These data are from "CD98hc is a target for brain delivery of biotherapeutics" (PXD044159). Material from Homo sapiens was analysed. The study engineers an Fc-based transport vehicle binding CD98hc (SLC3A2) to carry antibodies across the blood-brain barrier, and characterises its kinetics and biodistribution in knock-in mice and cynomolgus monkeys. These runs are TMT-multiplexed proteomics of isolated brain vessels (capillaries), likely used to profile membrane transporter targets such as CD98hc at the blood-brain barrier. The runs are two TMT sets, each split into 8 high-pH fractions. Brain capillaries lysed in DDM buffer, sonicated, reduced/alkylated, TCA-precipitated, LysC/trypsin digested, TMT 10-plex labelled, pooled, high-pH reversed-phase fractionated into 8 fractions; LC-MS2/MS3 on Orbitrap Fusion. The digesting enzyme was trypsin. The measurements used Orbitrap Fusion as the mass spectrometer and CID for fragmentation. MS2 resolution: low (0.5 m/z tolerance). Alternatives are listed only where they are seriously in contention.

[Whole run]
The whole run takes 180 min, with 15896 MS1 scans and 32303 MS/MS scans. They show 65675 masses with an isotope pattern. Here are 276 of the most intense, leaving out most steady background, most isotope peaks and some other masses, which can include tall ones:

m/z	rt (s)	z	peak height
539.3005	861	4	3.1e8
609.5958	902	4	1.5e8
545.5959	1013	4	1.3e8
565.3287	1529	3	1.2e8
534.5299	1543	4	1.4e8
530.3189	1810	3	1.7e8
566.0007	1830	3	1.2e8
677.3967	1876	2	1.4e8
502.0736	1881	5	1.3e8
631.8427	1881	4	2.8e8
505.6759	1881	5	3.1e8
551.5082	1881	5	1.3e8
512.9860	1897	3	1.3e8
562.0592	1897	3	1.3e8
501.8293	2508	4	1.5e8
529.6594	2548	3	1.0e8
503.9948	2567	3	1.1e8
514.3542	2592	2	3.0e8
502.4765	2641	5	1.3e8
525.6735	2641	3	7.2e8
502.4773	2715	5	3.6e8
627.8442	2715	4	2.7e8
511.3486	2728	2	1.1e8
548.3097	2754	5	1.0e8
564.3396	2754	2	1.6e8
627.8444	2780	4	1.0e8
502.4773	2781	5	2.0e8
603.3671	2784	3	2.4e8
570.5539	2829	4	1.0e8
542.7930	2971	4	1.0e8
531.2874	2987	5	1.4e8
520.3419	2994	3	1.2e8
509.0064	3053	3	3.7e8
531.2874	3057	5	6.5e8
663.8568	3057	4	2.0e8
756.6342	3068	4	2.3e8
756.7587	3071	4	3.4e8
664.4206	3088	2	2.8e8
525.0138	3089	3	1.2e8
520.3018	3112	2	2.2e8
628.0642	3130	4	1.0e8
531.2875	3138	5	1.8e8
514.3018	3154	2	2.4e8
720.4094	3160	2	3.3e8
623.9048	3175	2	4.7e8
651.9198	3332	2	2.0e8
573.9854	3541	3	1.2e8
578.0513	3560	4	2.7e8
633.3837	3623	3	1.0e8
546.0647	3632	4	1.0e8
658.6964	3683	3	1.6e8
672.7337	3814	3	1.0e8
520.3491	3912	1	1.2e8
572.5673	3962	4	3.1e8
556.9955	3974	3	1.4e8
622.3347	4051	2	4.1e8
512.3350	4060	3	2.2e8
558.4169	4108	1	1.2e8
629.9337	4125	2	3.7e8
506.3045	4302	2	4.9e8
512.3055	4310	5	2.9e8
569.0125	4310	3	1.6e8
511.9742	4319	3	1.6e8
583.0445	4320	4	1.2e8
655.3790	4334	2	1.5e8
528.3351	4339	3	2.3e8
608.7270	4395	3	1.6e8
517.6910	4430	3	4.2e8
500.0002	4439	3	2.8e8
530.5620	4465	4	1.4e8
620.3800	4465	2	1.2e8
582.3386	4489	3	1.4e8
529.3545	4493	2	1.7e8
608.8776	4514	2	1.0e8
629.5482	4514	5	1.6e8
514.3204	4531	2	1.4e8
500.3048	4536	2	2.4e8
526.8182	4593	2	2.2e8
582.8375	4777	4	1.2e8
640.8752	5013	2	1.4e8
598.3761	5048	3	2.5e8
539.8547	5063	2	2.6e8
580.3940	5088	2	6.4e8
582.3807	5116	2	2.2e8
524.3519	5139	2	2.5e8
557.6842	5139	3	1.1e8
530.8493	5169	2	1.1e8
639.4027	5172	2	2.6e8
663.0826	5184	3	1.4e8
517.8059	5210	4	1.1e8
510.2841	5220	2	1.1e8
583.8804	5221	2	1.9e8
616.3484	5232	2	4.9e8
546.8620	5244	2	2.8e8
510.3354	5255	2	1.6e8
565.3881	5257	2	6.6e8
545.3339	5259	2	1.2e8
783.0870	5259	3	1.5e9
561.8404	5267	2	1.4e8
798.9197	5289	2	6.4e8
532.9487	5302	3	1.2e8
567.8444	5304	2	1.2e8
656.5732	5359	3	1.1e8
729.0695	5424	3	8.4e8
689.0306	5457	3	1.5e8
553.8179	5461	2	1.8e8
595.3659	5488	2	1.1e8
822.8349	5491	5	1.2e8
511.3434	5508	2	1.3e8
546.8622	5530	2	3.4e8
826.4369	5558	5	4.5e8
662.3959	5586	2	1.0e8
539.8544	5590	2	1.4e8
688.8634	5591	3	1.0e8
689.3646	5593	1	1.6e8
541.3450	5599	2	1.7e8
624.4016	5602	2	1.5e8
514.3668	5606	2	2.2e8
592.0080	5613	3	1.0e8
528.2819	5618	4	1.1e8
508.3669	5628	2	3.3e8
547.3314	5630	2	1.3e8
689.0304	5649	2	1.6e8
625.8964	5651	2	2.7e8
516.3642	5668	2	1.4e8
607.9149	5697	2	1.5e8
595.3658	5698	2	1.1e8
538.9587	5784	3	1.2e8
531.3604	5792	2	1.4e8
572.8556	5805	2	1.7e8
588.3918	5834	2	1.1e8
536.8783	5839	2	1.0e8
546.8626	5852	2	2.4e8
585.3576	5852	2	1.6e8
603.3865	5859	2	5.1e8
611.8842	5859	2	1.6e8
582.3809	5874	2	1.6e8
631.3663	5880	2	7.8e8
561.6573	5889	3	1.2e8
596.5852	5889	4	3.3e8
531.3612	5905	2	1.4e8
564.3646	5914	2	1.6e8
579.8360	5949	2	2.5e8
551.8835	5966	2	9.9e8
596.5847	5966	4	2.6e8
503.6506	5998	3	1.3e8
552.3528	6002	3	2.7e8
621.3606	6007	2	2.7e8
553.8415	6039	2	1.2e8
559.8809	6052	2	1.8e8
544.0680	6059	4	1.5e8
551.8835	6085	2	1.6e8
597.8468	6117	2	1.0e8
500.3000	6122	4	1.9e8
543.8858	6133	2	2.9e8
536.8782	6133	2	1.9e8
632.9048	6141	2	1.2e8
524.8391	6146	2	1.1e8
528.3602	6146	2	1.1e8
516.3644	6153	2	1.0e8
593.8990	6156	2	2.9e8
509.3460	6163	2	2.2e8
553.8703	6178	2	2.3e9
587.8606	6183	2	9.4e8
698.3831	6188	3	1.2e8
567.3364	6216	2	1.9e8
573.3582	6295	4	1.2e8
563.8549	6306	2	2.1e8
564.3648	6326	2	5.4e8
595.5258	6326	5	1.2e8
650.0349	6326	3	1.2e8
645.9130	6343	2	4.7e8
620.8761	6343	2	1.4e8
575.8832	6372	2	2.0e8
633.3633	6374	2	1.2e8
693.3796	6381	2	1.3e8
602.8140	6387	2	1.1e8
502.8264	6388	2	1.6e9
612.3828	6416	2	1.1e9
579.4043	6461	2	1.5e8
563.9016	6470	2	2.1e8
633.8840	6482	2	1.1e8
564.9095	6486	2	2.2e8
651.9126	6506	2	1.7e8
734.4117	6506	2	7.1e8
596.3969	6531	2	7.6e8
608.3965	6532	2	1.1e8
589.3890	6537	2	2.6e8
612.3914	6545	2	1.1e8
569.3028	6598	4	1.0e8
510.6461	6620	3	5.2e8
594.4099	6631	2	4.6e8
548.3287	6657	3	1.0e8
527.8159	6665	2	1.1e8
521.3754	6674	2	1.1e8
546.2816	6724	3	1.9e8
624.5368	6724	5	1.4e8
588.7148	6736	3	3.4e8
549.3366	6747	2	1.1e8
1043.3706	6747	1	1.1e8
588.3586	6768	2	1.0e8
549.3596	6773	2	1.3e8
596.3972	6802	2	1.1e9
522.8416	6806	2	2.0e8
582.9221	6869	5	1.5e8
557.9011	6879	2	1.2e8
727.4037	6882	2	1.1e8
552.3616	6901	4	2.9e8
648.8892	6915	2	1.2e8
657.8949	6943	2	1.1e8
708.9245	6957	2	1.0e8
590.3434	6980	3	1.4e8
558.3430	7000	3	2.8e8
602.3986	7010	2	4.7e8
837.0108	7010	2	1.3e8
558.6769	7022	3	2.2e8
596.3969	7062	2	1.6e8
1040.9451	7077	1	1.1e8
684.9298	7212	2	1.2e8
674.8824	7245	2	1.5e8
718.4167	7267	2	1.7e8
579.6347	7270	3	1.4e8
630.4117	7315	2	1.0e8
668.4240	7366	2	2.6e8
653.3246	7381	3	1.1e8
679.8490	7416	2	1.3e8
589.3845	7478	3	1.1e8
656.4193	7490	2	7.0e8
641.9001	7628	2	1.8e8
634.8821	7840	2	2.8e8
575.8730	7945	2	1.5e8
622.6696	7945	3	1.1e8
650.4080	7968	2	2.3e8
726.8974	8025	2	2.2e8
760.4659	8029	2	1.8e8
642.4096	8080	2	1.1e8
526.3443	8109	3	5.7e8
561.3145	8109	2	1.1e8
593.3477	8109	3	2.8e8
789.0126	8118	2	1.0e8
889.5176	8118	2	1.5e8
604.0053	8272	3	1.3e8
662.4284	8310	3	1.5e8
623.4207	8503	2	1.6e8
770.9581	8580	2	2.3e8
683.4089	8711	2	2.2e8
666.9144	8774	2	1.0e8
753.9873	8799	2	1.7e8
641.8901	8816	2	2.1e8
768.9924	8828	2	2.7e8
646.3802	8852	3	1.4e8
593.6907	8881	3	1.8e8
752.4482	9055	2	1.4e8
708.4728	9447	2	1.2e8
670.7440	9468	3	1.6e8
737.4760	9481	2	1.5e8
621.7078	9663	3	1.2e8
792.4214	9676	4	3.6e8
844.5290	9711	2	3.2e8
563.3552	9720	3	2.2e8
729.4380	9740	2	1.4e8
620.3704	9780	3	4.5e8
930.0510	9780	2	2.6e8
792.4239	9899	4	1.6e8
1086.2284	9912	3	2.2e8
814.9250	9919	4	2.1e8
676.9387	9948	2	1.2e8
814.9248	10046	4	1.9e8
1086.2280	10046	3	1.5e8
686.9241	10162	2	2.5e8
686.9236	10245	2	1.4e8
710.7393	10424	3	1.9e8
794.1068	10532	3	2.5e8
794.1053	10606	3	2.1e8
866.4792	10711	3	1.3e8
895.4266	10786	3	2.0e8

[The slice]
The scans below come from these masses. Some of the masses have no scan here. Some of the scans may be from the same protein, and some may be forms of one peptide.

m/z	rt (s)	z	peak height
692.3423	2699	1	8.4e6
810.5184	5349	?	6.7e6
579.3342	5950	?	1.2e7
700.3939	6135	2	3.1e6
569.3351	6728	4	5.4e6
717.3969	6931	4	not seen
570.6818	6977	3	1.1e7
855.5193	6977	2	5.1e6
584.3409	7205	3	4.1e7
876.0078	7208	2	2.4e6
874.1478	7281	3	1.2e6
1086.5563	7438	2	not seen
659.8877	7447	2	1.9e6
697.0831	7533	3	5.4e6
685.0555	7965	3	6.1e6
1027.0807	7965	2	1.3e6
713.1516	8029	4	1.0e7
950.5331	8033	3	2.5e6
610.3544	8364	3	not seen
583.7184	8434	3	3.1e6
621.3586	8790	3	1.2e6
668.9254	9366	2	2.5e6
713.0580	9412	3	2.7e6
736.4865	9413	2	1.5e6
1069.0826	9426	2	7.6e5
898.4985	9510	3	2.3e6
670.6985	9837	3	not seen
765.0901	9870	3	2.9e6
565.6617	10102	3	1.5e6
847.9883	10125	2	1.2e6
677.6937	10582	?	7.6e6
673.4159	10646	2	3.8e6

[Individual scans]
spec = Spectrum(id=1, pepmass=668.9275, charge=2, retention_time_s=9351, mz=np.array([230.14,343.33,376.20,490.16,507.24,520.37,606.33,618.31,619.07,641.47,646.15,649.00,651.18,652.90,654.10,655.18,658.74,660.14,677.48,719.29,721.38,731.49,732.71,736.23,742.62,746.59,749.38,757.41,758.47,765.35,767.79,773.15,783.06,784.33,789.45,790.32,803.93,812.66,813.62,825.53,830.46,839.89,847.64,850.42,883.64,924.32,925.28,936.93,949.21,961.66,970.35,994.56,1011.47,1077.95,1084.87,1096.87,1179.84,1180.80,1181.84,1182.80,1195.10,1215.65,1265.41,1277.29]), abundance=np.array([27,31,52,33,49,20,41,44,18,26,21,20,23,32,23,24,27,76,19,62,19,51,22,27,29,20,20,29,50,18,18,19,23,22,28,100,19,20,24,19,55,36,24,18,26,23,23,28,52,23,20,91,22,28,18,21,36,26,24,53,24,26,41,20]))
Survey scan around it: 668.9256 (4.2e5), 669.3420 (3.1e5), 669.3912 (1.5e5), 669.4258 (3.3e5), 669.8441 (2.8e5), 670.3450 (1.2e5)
Peak identities: 376.20 (y1 +K(+229.16)), 507.24 (y2 +M), 606.33 (y3 +V), 719.29 (y4 +L), 994.56 (y6 +FQ), 343.33 (b1 +(+229.16)-L), 490.16 (b2 +F), 618.31 (b3 +Q), 731.49 (b4 +L), 830.46 (b5 +V), 660.14 (precursor-H2O(2+))
Likeliest peptide: (+229.16)-LFQLVMK(+229.16)
ID confidence: confident, 99%
From: WD repeat-containing protein 47 (WDR47, O94967)

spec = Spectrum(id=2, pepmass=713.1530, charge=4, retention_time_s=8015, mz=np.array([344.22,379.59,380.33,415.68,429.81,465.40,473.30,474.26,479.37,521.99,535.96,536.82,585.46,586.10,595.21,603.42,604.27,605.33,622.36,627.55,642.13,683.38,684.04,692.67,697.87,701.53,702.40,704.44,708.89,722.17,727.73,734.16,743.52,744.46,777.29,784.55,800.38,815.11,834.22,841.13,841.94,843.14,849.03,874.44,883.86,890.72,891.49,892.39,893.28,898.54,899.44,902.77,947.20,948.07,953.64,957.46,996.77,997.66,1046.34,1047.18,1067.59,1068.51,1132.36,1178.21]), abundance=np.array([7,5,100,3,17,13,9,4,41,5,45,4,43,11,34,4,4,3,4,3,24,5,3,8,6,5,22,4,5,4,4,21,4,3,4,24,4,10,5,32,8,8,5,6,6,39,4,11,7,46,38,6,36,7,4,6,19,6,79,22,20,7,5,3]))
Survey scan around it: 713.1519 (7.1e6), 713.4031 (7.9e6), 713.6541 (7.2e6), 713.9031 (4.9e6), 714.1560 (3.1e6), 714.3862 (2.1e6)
Peak identities: 622.36 (y5), 1067.59 (y10), 734.16 (y13(2+) +GWR), 784.55 (y14(2+) +T), 841.13 (y15(2+) +L), 890.72 (y16(2+) +V), 947.20 (y17(2+) +I), 996.77 (y18(2+) +V), 1046.34 (y19(2+) +V), 1132.36 (y21(2+) +GD), 380.33 (b3(2+) +(+229.16)-K(+229.16)GD), 429.81 (b4(2+) +V), 479.37 (b5(2+) +V), 535.96 (b6(2+) +I), 585.46 (b7(2+) +V), 642.13 (b8(2+) +L), 892.39 (b12(2+)), 595.21 (b12(3+)), 815.11 (b19(3+)), 1068.51 (y10 iso1)
Likeliest peptide: (+229.16)-K(+229.16)GDVVIVLTGWRPGSGFTNTMR
ID confidence: confident, 99%
From: Pyruvate kinase PKM (PKM, P14618)

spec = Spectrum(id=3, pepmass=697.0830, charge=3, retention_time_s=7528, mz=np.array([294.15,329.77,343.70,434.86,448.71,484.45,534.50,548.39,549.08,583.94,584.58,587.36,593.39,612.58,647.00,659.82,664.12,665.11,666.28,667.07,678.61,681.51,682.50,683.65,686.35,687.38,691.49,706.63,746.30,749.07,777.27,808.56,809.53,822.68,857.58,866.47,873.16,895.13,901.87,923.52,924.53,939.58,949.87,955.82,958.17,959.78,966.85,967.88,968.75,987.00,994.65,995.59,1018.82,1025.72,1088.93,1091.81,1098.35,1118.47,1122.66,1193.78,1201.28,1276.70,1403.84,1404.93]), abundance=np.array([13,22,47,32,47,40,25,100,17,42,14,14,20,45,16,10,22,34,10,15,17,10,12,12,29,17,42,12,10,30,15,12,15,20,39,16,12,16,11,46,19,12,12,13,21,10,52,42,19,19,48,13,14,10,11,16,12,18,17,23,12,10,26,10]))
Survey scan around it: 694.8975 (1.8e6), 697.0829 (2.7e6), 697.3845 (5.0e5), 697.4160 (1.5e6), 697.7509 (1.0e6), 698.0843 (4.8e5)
Peak identities: 593.39 (y5), 706.63 (y6 +L), 866.47 (y7 +C(+57.02)), 923.52 (y8 +G), 994.65 (y9 +A), 1122.66 (y10 +Q), 1193.78 (y11 +A), 1403.84 (y13 +PL), 587.36 (b1 +(+229.16)-K(+229.16)), 343.70 (b2(2+) +V), 448.71 (b4(2+) +PL), 484.45 (b5(2+) +A), 548.39 (b6(2+) +Q), 583.94 (b7(2+) +A), 612.58 (b8(2+) +G), 749.07 (b10(2+) +C(+57.02)L), 822.68 (b11(2+) +F), 873.16 (b12(2+) +T), 901.87 (b13(2+) +G), 958.17 (b14(2+) +I), 691.49 (precursor-H2O(3+)), 924.53 (y8 iso1), 995.59 (y9 iso1), 1404.93 (y13 iso1)
Likeliest peptide: (+229.16)-K(+229.16)VPLAQAGC(+57.02)LFTGIR
ID confidence: confident, 99%
From: Arf-GAP with Rho-GAP domain, ANK repeat and PH domain-containing protein 3 (ARAP3, Q8WWN8)

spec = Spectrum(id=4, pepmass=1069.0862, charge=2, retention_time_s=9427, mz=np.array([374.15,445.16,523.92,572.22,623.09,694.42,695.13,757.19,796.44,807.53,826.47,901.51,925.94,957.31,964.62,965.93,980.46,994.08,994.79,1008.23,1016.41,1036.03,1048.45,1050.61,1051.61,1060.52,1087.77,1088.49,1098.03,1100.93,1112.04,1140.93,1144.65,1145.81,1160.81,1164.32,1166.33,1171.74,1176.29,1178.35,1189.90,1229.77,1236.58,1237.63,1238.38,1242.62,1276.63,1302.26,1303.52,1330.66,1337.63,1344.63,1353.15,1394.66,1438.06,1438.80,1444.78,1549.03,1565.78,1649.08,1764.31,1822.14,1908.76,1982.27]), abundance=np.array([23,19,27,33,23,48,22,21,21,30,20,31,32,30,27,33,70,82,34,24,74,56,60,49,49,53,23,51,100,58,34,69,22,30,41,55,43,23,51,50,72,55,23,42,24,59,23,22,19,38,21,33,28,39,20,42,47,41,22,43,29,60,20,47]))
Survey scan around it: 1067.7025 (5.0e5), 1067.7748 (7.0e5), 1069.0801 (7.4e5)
Peak identities: 694.42 (y4), 807.53 (y5 +L), 1050.61 (y7 +GW), 1236.58 (y8 +W), 1565.78 (y12), 572.22 (b4), 757.19 (b6 +QG), 901.51 (b8 +SG), 1087.77 (b9 +W), 1144.65 (b10 +G), 1330.66 (b11 +W), 1276.63 (y9-NH3), 826.47 (b7-H2O), 445.16 (a3), 1060.52 (precursor-H2O(2+))
Likeliest peptide: (+229.16)-SVGVQGSGWGWLGFNK(+229.16)
ID confidence: confident, 99%
From: Superoxide dismutase [Mn], mitochondrial (SOD2, P04179)

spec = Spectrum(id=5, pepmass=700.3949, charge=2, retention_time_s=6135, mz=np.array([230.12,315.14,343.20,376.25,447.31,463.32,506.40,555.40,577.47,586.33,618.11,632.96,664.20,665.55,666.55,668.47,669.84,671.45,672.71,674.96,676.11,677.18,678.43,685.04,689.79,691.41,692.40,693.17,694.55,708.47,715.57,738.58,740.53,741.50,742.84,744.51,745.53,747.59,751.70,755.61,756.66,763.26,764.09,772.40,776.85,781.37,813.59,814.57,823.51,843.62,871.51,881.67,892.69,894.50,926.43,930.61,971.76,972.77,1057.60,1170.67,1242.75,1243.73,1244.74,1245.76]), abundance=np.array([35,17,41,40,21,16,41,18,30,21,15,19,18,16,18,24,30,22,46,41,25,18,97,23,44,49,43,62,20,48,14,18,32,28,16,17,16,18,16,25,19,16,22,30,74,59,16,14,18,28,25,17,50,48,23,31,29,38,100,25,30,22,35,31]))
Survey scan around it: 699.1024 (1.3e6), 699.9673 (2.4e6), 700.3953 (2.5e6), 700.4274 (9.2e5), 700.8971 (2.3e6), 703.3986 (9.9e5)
Peak identities: 376.25 (y1 +K(+229.16)), 463.32 (y2 +S), 577.47 (y3 +N), 708.47 (y4 +M), 894.50 (y5 +W), 1057.60 (y6 +Y), 343.20 (b1 +(+229.16)-I), 506.40 (b2 +Y), 823.51 (b4 +WM), 691.41 (precursor-H2O(2+))
Likeliest peptide: (+229.16)-IYWMNSK(+229.16)
ID confidence: confident, 99%
From: Neural cell adhesion molecule L1 (L1CAM, P32004)

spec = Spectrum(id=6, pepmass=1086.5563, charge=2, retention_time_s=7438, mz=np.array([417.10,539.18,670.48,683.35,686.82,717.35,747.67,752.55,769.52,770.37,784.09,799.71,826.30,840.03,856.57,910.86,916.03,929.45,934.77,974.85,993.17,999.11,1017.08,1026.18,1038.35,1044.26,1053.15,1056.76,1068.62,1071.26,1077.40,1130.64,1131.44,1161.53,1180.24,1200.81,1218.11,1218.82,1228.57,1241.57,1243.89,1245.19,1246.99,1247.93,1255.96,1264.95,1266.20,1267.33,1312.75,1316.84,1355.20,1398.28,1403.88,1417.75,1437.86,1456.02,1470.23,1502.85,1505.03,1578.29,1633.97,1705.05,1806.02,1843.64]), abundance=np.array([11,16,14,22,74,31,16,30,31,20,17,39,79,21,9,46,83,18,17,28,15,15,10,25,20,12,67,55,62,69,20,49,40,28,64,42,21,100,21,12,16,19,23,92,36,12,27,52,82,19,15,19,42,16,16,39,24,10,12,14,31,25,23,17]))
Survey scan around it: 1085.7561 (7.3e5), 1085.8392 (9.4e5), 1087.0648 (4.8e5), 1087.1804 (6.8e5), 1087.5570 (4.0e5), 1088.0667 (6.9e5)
Peak identities: 717.35 (y6), 1130.64 (y11), 1316.84 (y12 +W), 1403.88 (y13 +S), 1502.85 (y14 +V), 1633.97 (y15 +M), 1705.05 (y16 +A), 1806.02 (y17 +T), 670.48 (b4), 769.52 (b5 +V), 856.57 (b6 +S), 1255.96 (b10), 1456.02 (b12 +SI), 1437.86 (b12-H2O), 770.37 (b5 iso1), 1131.44 (y11 iso1)
Likeliest peptide: (+229.16)-HTAMVSWGGVSIPNSPFR
ID confidence: probable, 90%
From: Filamin-A (FLNA, P21333)

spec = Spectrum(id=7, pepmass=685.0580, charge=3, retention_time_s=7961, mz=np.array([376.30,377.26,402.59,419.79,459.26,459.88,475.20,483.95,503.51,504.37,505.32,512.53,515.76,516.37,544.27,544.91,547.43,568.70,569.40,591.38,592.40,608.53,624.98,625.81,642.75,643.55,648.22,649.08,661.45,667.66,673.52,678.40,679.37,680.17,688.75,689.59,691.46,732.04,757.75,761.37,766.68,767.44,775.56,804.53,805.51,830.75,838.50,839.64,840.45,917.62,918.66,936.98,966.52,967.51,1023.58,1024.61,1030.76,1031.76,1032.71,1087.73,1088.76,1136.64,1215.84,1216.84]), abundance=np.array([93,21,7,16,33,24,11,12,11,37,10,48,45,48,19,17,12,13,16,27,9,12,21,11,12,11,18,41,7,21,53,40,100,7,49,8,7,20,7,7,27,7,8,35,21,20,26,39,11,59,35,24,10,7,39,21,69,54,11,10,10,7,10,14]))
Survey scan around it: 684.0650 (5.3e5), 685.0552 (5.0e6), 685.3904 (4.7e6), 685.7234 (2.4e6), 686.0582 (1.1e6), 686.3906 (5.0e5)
Peak identities: 376.30 (y1 +K(+229.16)), 504.37 (y2 +Q), 591.38 (y3 +S), 678.40 (y4 +S), 838.50 (y5 +C(+57.02)), 419.79 (y5(2+)), 966.52 (y6 +Q), 483.95 (y6(2+)), 1023.58 (y7 +G), 512.53 (y7(2+)), 1136.64 (y8 +I), 568.70 (y8(2+)), 547.43 (b3 +(+229.16)-AFV), 691.46 (b5 +SG), 804.53 (b6 +L), 917.62 (b7 +L), 459.26 (b7(2+)), 1030.76 (b8 +I), 515.76 (b8(2+)), 1087.73 (b9 +G), 544.27 (b9(2+)), 1215.84 (b10 +Q), 608.53 (b10(2+)), 688.75 (b11(2+) +C(+57.02)), 732.04 (b12(2+) +S), 775.56 (b13(2+) +S), 839.64 (b14(2+) +Q), 661.45 (y4-NH3), 766.68 (b13-H2O(2+)), 679.37 (precursor-H2O(3+)), 377.26 (y1 iso1), 505.32 (y2 iso1), 592.40 (y3 iso1), 805.51 (b6 iso1), 918.66 (b7 iso1), 967.51 (y6 iso1), 1024.61 (y7 iso1), 1031.76 (b8 iso1)
Likeliest peptide: (+229.16)-AFVSGLLIGQC(+57.02)SSQK(+229.16)
ID confidence: confident, 99%
From: Protein odr-4 homolog (ODR4, Q5SWX8)

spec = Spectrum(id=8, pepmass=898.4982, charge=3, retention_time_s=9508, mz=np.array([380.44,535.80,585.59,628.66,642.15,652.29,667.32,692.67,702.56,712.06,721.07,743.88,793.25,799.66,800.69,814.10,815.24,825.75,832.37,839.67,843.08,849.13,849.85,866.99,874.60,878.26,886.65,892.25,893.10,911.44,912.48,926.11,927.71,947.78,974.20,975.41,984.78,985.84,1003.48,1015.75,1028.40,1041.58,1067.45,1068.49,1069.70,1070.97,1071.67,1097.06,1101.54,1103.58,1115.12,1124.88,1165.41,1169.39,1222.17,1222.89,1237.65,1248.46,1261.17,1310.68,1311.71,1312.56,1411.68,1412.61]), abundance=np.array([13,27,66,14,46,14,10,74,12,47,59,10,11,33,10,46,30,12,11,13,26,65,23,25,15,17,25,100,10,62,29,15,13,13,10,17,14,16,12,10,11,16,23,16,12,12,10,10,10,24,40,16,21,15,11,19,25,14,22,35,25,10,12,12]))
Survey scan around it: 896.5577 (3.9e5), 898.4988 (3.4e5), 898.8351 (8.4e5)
Relative to scan 2, this peptide measures about 156.11 Da lighter. Shared peaks include scan 2's b3(2+), b6(2+), b7(2+), b8(2+) and b12(2+). Shifted by that mass: scan 2's y10 to 911.44 (y9 here).
Peak identities: 911.44 (y9), 1067.45 (y10 +R), 1310.68 (y12 +GW), 1411.68 (y13 +T), 380.44 (b3(2+) +(+229.16)-K(+229.16)GD), 535.80 (b6(2+) +VVI), 585.59 (b7(2+) +V), 642.15 (b8(2+) +L), 692.67 (b9(2+) +T), 721.07 (b10(2+) +G), 892.25 (b12(2+) +WR), 1041.58 (b16(2+)), 1115.12 (b17(2+) +F), 1165.41 (b18(2+) +T), 1222.17 (b19(2+) +N), 849.13 (b20(3+) +T), 652.29 (y6-H2O), 712.06 (b10-H2O(2+)), 814.10 (b11(2+) or y8), 912.48 (y9 iso1), 1068.49 (y10 iso1), 1311.71 (y12 iso1), 1412.61 (y13 iso1)
Likeliest peptide: (+229.16)-K(+229.16)GDVVIVLTGWRPGSGFTNTM
ID confidence: confident, 99%
From: Pyruvate kinase PKM (PKM, P14618)

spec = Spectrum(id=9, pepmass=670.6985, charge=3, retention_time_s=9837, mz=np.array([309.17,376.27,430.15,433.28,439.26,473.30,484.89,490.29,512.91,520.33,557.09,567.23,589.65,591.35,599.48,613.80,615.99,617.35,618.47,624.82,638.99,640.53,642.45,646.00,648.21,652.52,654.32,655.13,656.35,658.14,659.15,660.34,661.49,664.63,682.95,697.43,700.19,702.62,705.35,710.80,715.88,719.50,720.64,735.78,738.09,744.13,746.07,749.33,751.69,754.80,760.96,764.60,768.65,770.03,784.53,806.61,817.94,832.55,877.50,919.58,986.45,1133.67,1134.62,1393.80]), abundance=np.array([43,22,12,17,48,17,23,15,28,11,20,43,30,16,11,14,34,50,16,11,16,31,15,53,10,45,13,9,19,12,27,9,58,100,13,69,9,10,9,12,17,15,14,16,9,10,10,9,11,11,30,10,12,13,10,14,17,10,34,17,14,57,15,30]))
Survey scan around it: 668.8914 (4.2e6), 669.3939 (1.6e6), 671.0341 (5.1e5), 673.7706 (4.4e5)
Peak identities: 376.27 (y1 +K(+229.16)), 433.28 (y2 +G), 520.33 (y3 +S), 617.35 (y4 +P), 309.17 (y4(2+)), 877.50 (y6 +PY), 439.26 (y6(2+)), 512.91 (y7(2+) +F), 735.78 (y11(2+)), 986.45 (b6), 1133.67 (b7 +F), 567.23 (b7(2+)), 615.99 (b8(2+) +P), 1393.80 (b9 +Y), 697.43 (b9(2+)), 746.07 (b10(2+) +P), 484.89 (b6-H2O(2+)), 664.63 (precursor-H2O(3+)), 618.47 (y4 iso1), 1134.62 (b7 iso1)
Likeliest peptide: (+229.16)-FYVLSM(+15.99)FPYPSGK(+229.16)
ID confidence: confident, 99%
From: Leucine--tRNA ligase, mitochondrial (LARS2, Q15031)

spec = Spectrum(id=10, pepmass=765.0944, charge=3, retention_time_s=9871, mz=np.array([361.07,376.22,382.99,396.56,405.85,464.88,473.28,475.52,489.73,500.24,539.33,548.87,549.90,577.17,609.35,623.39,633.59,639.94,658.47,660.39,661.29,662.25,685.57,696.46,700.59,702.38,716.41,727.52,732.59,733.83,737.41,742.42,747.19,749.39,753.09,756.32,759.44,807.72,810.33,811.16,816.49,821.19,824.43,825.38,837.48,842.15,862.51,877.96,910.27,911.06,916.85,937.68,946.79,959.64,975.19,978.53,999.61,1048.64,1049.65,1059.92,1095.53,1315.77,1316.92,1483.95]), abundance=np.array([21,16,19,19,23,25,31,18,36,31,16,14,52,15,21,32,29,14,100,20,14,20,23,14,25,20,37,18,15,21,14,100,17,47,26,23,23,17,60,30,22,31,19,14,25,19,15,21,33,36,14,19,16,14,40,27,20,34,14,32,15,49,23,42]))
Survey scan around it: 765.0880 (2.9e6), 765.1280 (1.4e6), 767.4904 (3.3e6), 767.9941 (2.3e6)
Peak identities: 749.39 (y7), 862.51 (y8 +L), 1048.64 (y9 +W), 1315.77 (y12 +PGL), 658.47 (y12(2+)), 1483.95 (y14 +PA), 742.42 (y14(2+)), 810.33 (b6), 405.85 (b6(2+)), 978.53 (b8 +PA), 489.73 (b8(2+)), 623.39 (b11(2+) +PGL), 716.41 (b12(2+) +W), 816.49 (b14(2+) +LS), 1059.92 (b19(2+)), 473.28 (a3), 759.44 (precursor-H2O(3+)), 811.16 (b6 iso1), 1049.65 (y9 iso1), 1316.92 (y12 iso1)
Likeliest peptide: (+229.16)-SPSHTAPAPGLWLSGFGLLR
ID confidence: probable, 90%
From: Arf-GAP with Rho-GAP domain, ANK repeat and PH domain-containing protein 3 (ARAP3, Q8WWN8)

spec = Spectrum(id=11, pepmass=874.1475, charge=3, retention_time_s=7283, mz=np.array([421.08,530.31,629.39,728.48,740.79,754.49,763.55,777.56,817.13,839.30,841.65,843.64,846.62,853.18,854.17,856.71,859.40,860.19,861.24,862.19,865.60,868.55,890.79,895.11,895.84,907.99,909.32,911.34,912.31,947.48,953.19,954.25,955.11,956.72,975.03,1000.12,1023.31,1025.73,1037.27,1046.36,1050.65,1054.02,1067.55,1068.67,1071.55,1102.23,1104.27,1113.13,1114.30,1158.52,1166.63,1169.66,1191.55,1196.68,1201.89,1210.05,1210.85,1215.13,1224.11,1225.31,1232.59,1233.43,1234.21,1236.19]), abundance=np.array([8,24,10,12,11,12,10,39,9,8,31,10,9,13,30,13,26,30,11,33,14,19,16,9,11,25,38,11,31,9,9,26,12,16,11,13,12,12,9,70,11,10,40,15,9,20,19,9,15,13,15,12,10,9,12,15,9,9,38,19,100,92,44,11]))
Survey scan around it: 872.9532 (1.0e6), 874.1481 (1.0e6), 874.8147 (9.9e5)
Relative to scan 2, the neutral mass is about 229.16 Da lighter. Shared peaks include that scan's y10, y16(2+) and y19(2+). Moved by the same mass, divided by the ion's charge: scan 2's b12(2+) to 777.56.
Peak identities: 1067.55 (y10), 890.79 (y16(2+)), 1046.36 (y19(2+) +VVI), 530.31 (b3 +K(+229.16)GD), 629.39 (b4 +V), 728.48 (b5 +V), 841.65 (b6 +I), 777.56 (b12(2+)), 1000.12 (b17(2+)), 1158.52 (b20(2+) +TNT), 1224.11 (b21(2+) +M), 1068.67 (y10 iso1)
Likeliest peptide: K(+229.16)GDVVIVLTGWRPGSGFTNTMR
ID confidence: likely, 65%
Close rivals: (+229.16)-KGDVVIVLTGWRPGSGFTNTMR, unlikely, 20%; another sequence or form, unlikely, 15%
The peaks do not settle the modification site.
From: Pyruvate kinase PKM (PKM, P14618)

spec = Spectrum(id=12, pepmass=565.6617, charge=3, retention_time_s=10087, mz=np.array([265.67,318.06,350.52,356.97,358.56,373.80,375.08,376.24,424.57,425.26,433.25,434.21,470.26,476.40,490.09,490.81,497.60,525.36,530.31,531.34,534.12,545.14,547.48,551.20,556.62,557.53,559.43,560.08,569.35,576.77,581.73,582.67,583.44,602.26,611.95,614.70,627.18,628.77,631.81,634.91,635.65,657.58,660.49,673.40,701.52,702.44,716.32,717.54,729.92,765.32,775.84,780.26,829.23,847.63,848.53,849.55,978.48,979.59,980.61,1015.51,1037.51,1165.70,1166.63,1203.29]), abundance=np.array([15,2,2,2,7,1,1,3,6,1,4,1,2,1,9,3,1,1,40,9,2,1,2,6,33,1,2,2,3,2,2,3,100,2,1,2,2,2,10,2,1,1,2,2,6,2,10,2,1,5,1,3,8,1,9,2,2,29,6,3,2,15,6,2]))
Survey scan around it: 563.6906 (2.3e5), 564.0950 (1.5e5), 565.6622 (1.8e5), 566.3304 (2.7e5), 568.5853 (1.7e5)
Peak identities: 376.24 (y1 +K(+229.16)), 433.25 (y2 +G), 530.31 (y3 +P), 265.67 (y3(2+)), 716.32 (y4 +W), 547.48 (y7(2+) +VFM), 701.52 (b5), 848.53 (b6 +F), 979.59 (b7 +M), 490.09 (b7(2+)), 1165.70 (b8 +W), 583.44 (b8(2+)), 631.81 (b9(2+) +P), 434.21 (y2 iso1), 702.44 (b5 iso1), 849.55 (b6 iso1), 980.61 (b7 iso1), 1166.63 (b8 iso1)
Likeliest peptide: (+229.16)-SLTAVFMWPGK(+229.16)
ID confidence: confident, 99%
From: Equilibrative nucleoside transporter 1 (SLC29A1, Q99808)

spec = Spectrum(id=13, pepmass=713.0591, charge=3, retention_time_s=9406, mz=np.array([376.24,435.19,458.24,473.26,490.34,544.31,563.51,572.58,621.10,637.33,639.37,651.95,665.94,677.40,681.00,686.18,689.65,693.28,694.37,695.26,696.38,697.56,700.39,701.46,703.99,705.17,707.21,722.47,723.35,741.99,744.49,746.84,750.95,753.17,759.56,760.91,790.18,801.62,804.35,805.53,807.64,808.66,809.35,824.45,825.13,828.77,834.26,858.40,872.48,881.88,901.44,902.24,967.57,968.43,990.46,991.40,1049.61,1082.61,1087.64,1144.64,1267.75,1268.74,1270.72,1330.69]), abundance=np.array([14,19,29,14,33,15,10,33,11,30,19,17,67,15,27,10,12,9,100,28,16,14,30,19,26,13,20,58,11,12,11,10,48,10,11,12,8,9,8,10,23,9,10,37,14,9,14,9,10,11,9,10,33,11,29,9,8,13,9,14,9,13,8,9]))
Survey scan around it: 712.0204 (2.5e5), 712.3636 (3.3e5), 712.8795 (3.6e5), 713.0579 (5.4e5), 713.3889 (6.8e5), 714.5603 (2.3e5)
The same neutral mass as scan 4, in a different charge state and at about the same time. Shared peaks include that scan's b8, b9, b10, b11 and y4.
Peak identities: 376.24 (y1 +K(+229.16)), 490.34 (y2 +N), 637.33 (y3 +F), 694.37 (y4 +G), 473.26 (b3 +(+229.16)-SVG), 700.39 (b5 +VQ), 901.44 (b8 +GSG), 1087.64 (b9 +W), 544.31 (b9(2+)), 1144.64 (b10 +G), 572.58 (b10(2+)), 1330.69 (b11 +W), 665.94 (b11(2+)), 722.47 (b12(2+) +L), 750.95 (b13(2+) +G), 824.45 (b14(2+) +F), 677.40 (y4-NH3), 741.99 (b13-H2O(2+)), 872.48 (b15-H2O(2+)), 707.21 (precursor-H2O(3+)), 695.26 (y4 iso1)
Likeliest peptide: (+229.16)-SVGVQGSGWGWLGFNK(+229.16)
ID confidence: confident, 99%
From: Superoxide dismutase [Mn], mitochondrial (SOD2, P04179)

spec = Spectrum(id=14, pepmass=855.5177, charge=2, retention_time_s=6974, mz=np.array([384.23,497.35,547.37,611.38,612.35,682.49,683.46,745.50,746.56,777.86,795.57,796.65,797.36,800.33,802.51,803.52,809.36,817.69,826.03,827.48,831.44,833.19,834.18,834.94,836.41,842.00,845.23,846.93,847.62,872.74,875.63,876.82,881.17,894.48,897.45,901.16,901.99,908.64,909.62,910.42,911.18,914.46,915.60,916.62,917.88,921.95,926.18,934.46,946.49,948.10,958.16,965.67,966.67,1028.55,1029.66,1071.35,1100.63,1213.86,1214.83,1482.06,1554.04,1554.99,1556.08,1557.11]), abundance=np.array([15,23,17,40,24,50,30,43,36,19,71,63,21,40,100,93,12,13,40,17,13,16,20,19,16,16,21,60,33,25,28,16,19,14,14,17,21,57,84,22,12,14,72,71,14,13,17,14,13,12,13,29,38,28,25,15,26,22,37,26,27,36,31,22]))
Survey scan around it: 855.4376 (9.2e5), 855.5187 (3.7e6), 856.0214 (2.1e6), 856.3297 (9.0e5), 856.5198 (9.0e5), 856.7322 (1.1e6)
Peak identities: 547.37 (y4), 745.50 (y6 +PT), 802.51 (y7 +G), 915.60 (y8 +L), 1028.55 (y9 +I), 1213.86 (y11 +NA), 384.23 (b2 +(+229.16)-PG), 497.35 (b3 +L), 611.38 (b4 +N), 682.49 (b5 +A), 795.57 (b6 +I), 908.64 (b7 +L), 965.67 (b8 +G), 846.93 (precursor-H2O(2+))
Likeliest peptide: (+229.16)-PGLNAILGPTGGGK(+229.16)
ID confidence: confident, 99%
From: Broad substrate specificity ATP-binding cassette transporter ABCG2 (ABCG2, Q9UNQ0)

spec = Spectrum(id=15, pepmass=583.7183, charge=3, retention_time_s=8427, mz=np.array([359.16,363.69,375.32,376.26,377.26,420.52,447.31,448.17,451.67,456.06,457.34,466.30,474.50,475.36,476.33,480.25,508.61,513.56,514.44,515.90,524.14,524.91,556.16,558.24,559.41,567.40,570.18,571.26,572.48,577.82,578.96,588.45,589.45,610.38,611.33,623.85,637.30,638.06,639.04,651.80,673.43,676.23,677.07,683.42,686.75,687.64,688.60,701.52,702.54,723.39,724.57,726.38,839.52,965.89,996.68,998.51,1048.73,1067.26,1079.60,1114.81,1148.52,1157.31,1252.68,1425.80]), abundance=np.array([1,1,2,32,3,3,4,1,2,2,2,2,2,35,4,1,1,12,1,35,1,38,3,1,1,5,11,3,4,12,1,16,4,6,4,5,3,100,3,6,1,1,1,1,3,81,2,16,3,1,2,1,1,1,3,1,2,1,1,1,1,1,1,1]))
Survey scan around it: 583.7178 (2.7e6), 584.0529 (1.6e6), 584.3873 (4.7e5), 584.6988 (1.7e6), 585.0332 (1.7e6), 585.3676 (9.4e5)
Peak identities: 376.26 (y1 +K(+229.16)), 475.36 (y2 +V), 588.45 (y3 +L), 701.52 (y4 +I), 524.91 (b8(2+)), 638.06 (b10(2+) +IL), 687.64 (b11(2+) +V), 515.90 (b8-H2O(2+)), 572.48 (b9-H2O(2+)), 377.26 (y1 iso1), 476.33 (y2 iso1), 589.45 (y3 iso1), 702.54 (y4 iso1)
Likeliest peptide: (+229.16)-HIPSLATVILVK(+229.16)
ID confidence: confident, 99%
From: Calcium/calmodulin-dependent protein kinase kinase 2 (CAMKK2, Q96RR4)

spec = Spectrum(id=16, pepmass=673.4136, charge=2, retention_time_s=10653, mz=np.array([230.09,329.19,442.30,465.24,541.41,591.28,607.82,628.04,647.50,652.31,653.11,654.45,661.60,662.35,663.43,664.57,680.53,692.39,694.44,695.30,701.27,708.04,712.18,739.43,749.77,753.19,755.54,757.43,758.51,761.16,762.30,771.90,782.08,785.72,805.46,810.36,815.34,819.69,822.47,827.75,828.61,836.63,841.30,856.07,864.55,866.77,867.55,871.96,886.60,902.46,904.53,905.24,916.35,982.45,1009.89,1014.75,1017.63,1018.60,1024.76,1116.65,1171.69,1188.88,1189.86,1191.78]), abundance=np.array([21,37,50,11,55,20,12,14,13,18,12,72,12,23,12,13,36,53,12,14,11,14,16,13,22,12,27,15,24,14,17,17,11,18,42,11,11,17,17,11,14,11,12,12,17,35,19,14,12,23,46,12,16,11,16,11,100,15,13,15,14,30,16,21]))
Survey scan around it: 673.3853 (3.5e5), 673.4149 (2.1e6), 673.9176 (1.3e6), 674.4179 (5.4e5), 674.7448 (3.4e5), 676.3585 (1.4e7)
Peak identities: 692.39 (y5), 805.46 (y6 +I), 904.53 (y7 +V), 1017.63 (y8 +L), 329.19 (b1 +(+229.16)-V), 442.30 (b2 +L), 541.41 (b3 +V), 654.45 (b4 +I), 864.55 (b6 +PI), 1024.76 (b7 +C(+57.02)), 1171.69 (b8 +F), 465.24 (y3-NH3), 836.63 (a6), 664.57 (precursor-H2O(2+)), 1018.60 (y8 iso1)
Likeliest peptide: (+229.16)-VLVIPIC(+57.02)FR
ID confidence: confident, 99%
From: Leucine-rich repeat and calponin homology domain-containing protein 1 (LRCH1, Q9Y2L9)

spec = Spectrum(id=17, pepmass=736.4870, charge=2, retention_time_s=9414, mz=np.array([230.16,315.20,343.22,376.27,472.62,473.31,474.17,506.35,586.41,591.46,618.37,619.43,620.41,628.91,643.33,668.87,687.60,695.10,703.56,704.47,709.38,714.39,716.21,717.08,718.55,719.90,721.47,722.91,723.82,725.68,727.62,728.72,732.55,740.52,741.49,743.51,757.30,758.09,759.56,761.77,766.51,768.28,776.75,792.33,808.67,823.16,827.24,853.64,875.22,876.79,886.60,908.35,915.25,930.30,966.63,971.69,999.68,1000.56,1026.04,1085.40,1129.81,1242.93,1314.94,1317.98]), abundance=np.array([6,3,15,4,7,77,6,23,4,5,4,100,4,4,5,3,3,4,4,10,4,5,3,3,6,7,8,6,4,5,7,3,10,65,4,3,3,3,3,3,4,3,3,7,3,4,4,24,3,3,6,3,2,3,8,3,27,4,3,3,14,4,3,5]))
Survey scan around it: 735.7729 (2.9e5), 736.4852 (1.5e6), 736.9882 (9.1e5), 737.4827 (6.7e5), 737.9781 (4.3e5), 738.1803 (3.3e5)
Peak identities: 376.27 (y1 +K(+229.16)), 473.31 (y2 +P), 586.41 (y3 +I), 740.52 (y5 +PG), 853.64 (y6 +I), 966.63 (y7 +I), 1129.81 (y8 +Y), 343.22 (b1 +(+229.16)-L), 506.35 (b2 +Y), 619.43 (b3 +I), 732.55 (b4 +I), 886.60 (b6 +PG), 999.68 (b7 +I), 315.20 (a1), 591.46 (a3), 704.47 (a4), 971.69 (a7), 727.62 (precursor-H2O(2+)), 474.17 (y2 iso1), 620.41 (b3 iso1), 741.49 (y5 iso1), 1000.56 (b7 iso1)
Likeliest peptide: (+229.16)-LYIIPGIPK(+229.16)
ID confidence: confident, 99%
From: m7GpppN-mRNA hydrolase (DCP2, Q8IU60)

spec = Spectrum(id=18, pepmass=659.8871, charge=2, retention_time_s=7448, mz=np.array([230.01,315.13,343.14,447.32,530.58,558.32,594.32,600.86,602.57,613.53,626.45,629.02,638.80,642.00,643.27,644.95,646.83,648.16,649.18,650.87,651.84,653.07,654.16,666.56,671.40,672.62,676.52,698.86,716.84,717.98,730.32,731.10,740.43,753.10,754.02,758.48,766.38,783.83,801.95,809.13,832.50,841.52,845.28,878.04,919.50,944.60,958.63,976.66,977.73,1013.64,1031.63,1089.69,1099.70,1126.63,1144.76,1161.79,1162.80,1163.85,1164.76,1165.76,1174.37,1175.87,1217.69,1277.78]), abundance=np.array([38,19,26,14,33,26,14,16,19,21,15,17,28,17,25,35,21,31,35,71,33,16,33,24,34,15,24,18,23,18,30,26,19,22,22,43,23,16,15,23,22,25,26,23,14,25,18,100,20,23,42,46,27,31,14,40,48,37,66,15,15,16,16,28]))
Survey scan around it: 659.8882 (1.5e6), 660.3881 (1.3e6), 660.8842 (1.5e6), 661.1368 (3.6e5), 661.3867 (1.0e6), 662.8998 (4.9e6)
Peak identities: 648.16 (y5), 832.50 (y7 +AL), 919.50 (y8 +S), 976.66 (y9 +G), 343.14 (b1 +(+229.16)-L), 558.32 (b4 +GSA), 671.40 (b5 +L), 758.48 (b6 +S), 944.60 (b7 +W), 1031.63 (b8 +S), 1144.76 (b9 +I), 740.43 (b6-H2O), 1013.64 (b8-H2O), 1126.63 (b9-H2O), 315.13 (a1), 650.87 (precursor-H2O(2+)), 977.73 (y9 iso1)
Likeliest peptide: (+229.16)-LGSALSWSIR
ID confidence: confident, 99%
From: Nuclear pore complex protein Nup85 (NUP85, Q9BW27)

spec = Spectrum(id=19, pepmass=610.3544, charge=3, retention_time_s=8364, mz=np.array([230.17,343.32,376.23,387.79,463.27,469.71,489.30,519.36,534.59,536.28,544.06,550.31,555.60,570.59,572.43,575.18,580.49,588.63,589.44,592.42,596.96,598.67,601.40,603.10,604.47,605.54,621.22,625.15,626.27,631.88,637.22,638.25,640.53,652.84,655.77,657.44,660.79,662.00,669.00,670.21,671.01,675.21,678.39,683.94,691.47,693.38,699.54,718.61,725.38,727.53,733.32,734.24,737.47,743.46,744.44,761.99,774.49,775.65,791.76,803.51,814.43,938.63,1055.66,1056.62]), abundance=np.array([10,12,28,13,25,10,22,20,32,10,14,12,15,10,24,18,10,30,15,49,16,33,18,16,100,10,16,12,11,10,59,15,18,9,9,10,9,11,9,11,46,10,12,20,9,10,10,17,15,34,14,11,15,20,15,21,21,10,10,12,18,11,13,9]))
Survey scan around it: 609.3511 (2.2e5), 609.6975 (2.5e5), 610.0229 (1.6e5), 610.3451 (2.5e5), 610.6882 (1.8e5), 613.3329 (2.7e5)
Peak identities: 376.23 (y1 +K(+229.16)), 463.27 (y2 +S), 550.31 (y3 +S), 938.63 (b6), 469.71 (b6(2+)), 519.36 (b7(2+) +V), 640.53 (b9(2+) +NQ), 683.94 (b10(2+) +S), 678.39 (y4 or b4), 604.47 (precursor-H2O(3+))
Likeliest peptide: (+229.16)-FVTTLFVNQSSK(+229.16)
ID confidence: confident, 98%
From: S-adenosylmethionine decarboxylase proenzyme (AMD1, P17707)

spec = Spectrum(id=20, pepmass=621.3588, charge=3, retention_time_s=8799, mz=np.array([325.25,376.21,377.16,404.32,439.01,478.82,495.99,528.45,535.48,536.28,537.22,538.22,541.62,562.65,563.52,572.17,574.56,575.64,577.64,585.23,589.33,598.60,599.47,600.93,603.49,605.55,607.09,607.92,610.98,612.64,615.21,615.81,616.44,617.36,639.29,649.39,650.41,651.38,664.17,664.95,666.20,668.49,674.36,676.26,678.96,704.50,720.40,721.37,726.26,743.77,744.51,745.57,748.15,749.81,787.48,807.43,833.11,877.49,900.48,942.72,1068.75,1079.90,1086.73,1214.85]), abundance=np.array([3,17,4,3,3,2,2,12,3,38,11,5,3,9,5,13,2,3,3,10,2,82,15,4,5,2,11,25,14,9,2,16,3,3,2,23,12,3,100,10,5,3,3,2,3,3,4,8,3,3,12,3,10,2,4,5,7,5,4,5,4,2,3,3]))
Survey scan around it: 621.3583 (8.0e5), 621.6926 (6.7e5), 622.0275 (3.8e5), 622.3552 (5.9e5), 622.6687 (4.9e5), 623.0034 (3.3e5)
Peak identities: 376.21 (y1 +K(+229.16)), 536.28 (y2 +C(+57.02)), 649.39 (y3 +L), 720.40 (y4 +A), 807.43 (y5 +S), 616.44 (b3 +(+229.16)-WLS), 528.45 (b7(2+)), 572.17 (b8(2+) +S), 607.09 (b9(2+) +A), 664.17 (b10(2+) +L), 598.60 (b9-H2O(2+)), 377.16 (y1 iso1), 537.22 (y2 iso1), 650.41 (y3 iso1)
Likeliest peptide: (+229.16)-WLSPTQLSALC(+57.02)K(+229.16)
ID confidence: confident, 99%
From: E3 ubiquitin-protein ligase RNF14 (RNF14, Q9UBS8)

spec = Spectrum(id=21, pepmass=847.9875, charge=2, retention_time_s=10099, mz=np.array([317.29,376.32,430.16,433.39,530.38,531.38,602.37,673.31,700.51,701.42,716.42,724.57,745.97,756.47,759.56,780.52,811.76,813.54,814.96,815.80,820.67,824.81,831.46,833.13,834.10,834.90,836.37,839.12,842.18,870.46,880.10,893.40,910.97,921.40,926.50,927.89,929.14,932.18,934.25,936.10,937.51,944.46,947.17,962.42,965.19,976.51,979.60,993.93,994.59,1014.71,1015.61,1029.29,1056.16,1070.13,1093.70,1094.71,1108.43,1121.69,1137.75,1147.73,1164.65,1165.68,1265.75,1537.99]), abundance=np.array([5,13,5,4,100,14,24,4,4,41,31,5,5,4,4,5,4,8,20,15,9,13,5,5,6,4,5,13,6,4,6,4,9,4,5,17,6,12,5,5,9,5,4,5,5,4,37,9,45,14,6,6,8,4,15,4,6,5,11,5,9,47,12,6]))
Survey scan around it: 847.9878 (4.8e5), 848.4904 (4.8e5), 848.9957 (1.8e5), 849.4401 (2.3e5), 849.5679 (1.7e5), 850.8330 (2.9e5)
Same neutral mass as scan 12, at another charge and at about the same time. Recurring here: that scan's b5, b7, b8, y1, y2, y3 and y4.
Peak identities: 376.32 (y1 +K(+229.16)), 433.39 (y2 +G), 530.38 (y3 +P), 716.42 (y4 +W), 994.59 (y6 +FM), 1093.70 (y7 +V), 1164.65 (y8 +A), 1265.75 (y9 +T), 317.29 (b1 +(+229.16)-S), 531.38 (b3 +LT), 602.37 (b4 +A), 701.42 (b5 +V), 979.60 (b7 +FM), 1165.68 (b8 +W), 1137.75 (a8), 839.12 (precursor-H2O(2+)), 1094.71 (y7 iso1)
Likeliest peptide: (+229.16)-SLTAVFMWPGK(+229.16)
ID confidence: confident, 99%
From: Equilibrative nucleoside transporter 1 (SLC29A1, Q99808)

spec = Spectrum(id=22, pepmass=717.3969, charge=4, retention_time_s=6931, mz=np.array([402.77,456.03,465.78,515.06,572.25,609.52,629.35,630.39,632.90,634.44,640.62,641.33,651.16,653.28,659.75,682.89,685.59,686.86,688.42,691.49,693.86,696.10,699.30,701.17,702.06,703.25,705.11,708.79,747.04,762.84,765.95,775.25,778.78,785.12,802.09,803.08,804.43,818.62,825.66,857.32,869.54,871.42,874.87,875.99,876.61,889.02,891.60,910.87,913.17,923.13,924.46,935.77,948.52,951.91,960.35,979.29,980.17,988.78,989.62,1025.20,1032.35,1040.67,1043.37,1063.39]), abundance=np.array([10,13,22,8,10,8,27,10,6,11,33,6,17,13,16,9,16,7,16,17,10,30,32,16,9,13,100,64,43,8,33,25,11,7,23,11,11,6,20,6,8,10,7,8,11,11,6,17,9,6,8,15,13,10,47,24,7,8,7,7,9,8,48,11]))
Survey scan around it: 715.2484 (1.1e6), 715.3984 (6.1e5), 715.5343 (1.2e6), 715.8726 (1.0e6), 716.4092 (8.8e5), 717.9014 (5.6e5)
Peak identities: 572.25 (y6), 629.35 (y7 +G), 456.03 (y10(2+) +PAL), 632.90 (y14(2+)), 775.25 (y16(2+) +QR), 825.66 (y17(2+) +T), 875.99 (y18(2+) +T), 960.35 (y20(2+) +PA), 640.62 (y20(3+)), 988.78 (y21(2+) +G), 1032.35 (y22(2+) +S), 634.44 (b4), 691.49 (b5 +G), 804.43 (b6 +L), 891.60 (b7 +S), 948.52 (b8 +G), 802.09 (b14(2+)), 935.77 (b17(2+) +PGL), 979.29 (b18(2+) +S), 1063.39 (b20(2+) +PA), 630.39 (y7 iso1)
Likeliest peptide: (+229.16)-TVFGGLSGPATTQRPGLSPALGGPGVSR
ID confidence: confident, 99%
From: Arf-GAP with Rho-GAP domain, ANK repeat and PH domain-containing protein 3 (ARAP3, Q8WWN8)

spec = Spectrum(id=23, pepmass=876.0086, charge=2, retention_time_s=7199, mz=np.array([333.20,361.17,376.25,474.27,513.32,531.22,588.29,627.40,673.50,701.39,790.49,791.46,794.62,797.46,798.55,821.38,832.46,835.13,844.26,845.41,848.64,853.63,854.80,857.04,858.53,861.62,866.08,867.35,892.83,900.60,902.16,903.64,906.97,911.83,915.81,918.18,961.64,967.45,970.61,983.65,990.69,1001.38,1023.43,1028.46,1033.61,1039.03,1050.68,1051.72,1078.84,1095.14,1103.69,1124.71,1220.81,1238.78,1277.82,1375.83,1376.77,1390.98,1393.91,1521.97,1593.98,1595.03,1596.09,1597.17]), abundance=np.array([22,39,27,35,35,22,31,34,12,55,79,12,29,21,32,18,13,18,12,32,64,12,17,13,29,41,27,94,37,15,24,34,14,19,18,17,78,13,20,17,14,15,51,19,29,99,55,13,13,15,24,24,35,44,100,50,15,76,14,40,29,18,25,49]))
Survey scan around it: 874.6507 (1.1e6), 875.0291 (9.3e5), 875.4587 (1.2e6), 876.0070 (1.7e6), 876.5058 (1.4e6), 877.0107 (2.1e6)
Peak identities: 376.25 (y1 +K(+229.16)), 513.32 (y2 +H), 627.40 (y3 +N), 790.49 (y4 +Y), 903.64 (y5 +I), 1050.68 (y6 +F), 1220.81 (y8 +GL), 1277.82 (y9 +G), 1390.98 (y10 +I), 361.17 (b1 +(+229.16)-M), 474.27 (b2 +I), 588.29 (b4 +GG), 701.39 (b5 +L), 848.64 (b6 +F), 961.64 (b7 +I), 1124.71 (b8 +Y), 1238.78 (b9 +N), 1375.83 (b10 +H), 1033.61 (y6-NH3), 333.20 (a1), 673.50 (a5), 867.35 (precursor-H2O(2+)), 791.46 (y4 iso1), 1051.72 (y6 iso1), 1376.77 (b10 iso1)
Likeliest peptide: (+229.16)-MIGGLFIYNHK(+229.16)
ID confidence: confident, 99%
From: AP-2 complex subunit mu (AP2M1, Q96CW1)

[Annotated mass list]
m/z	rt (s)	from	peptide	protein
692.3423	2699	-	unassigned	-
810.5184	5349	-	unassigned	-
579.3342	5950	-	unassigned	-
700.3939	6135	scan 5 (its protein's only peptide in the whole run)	(+229.16)-IYWMNSK(+229.16)	L1CAM (rests on one peptide)
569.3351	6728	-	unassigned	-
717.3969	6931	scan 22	(+229.16)-TVFGGLSGPATTQRPGLSPALGGPGVSR	ARAP3
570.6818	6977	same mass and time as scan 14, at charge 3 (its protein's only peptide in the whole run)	(+229.16)-PGLNAILGPTGGGK(+229.16)	ABCG2 (rests on one peptide)
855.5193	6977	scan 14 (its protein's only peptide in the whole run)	(+229.16)-PGLNAILGPTGGGK(+229.16)	ABCG2 (rests on one peptide)
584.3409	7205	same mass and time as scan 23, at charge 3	(+229.16)-MIGGLFIYNHK(+229.16)	AP2M1
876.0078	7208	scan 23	(+229.16)-MIGGLFIYNHK(+229.16)	AP2M1
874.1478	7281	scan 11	K(+229.16)GDVVIVLTGWRPGSGFTNTMR (site uncertain)	PKM
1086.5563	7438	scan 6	(+229.16)-HTAMVSWGGVSIPNSPFR	FLNA
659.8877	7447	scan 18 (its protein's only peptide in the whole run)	(+229.16)-LGSALSWSIR	NUP85 (rests on one peptide)
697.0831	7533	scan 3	(+229.16)-K(+229.16)VPLAQAGC(+57.02)LFTGIR	ARAP3
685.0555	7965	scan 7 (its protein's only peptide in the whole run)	(+229.16)-AFVSGLLIGQC(+57.02)SSQK(+229.16)	ODR4 (rests on one peptide)
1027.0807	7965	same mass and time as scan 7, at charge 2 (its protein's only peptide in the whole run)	(+229.16)-AFVSGLLIGQC(+57.02)SSQK(+229.16)	ODR4 (rests on one peptide)
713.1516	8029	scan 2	(+229.16)-K(+229.16)GDVVIVLTGWRPGSGFTNTMR	PKM
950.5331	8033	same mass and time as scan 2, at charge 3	(+229.16)-K(+229.16)GDVVIVLTGWRPGSGFTNTMR	PKM
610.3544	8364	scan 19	(+229.16)-FVTTLFVNQSSK(+229.16)	AMD1
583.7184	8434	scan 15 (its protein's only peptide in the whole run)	(+229.16)-HIPSLATVILVK(+229.16)	CAMKK2 (rests on one peptide)
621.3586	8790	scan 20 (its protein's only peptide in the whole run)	(+229.16)-WLSPTQLSALC(+57.02)K(+229.16)	RNF14 (rests on one peptide)
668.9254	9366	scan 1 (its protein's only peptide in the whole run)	(+229.16)-LFQLVMK(+229.16)	WDR47 (rests on one peptide)
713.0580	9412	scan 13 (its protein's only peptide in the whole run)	(+229.16)-SVGVQGSGWGWLGFNK(+229.16)	SOD2 (rests on one peptide)
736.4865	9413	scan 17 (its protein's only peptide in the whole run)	(+229.16)-LYIIPGIPK(+229.16)	DCP2 (rests on one peptide)
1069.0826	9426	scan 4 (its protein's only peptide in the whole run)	(+229.16)-SVGVQGSGWGWLGFNK(+229.16)	SOD2 (rests on one peptide)
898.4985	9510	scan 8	(+229.16)-K(+229.16)GDVVIVLTGWRPGSGFTNTM	PKM
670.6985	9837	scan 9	(+229.16)-FYVLSM(+15.99)FPYPSGK(+229.16)	LARS2
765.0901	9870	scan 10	(+229.16)-SPSHTAPAPGLWLSGFGLLR	ARAP3
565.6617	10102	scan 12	(+229.16)-SLTAVFMWPGK(+229.16)	SLC29A1
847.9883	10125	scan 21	(+229.16)-SLTAVFMWPGK(+229.16)	SLC29A1
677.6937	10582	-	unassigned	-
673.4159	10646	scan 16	(+229.16)-VLVIPIC(+57.02)FR	LRCH1

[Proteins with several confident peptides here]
- Scans 2, 8 and 11: 2 peptides of Pyruvate kinase PKM (PKM, P14618). These scans cover residues 505-526 of its 531 residues.
- Scans 3, 10 and 22: 3 peptides of Arf-GAP with Rho-GAP domain, ANK repeat and PH domain-containing protein 3 (ARAP3, Q8WWN8). These scans cover residues 100-127, 809-828 and 1207-1221 of its 1544 residues.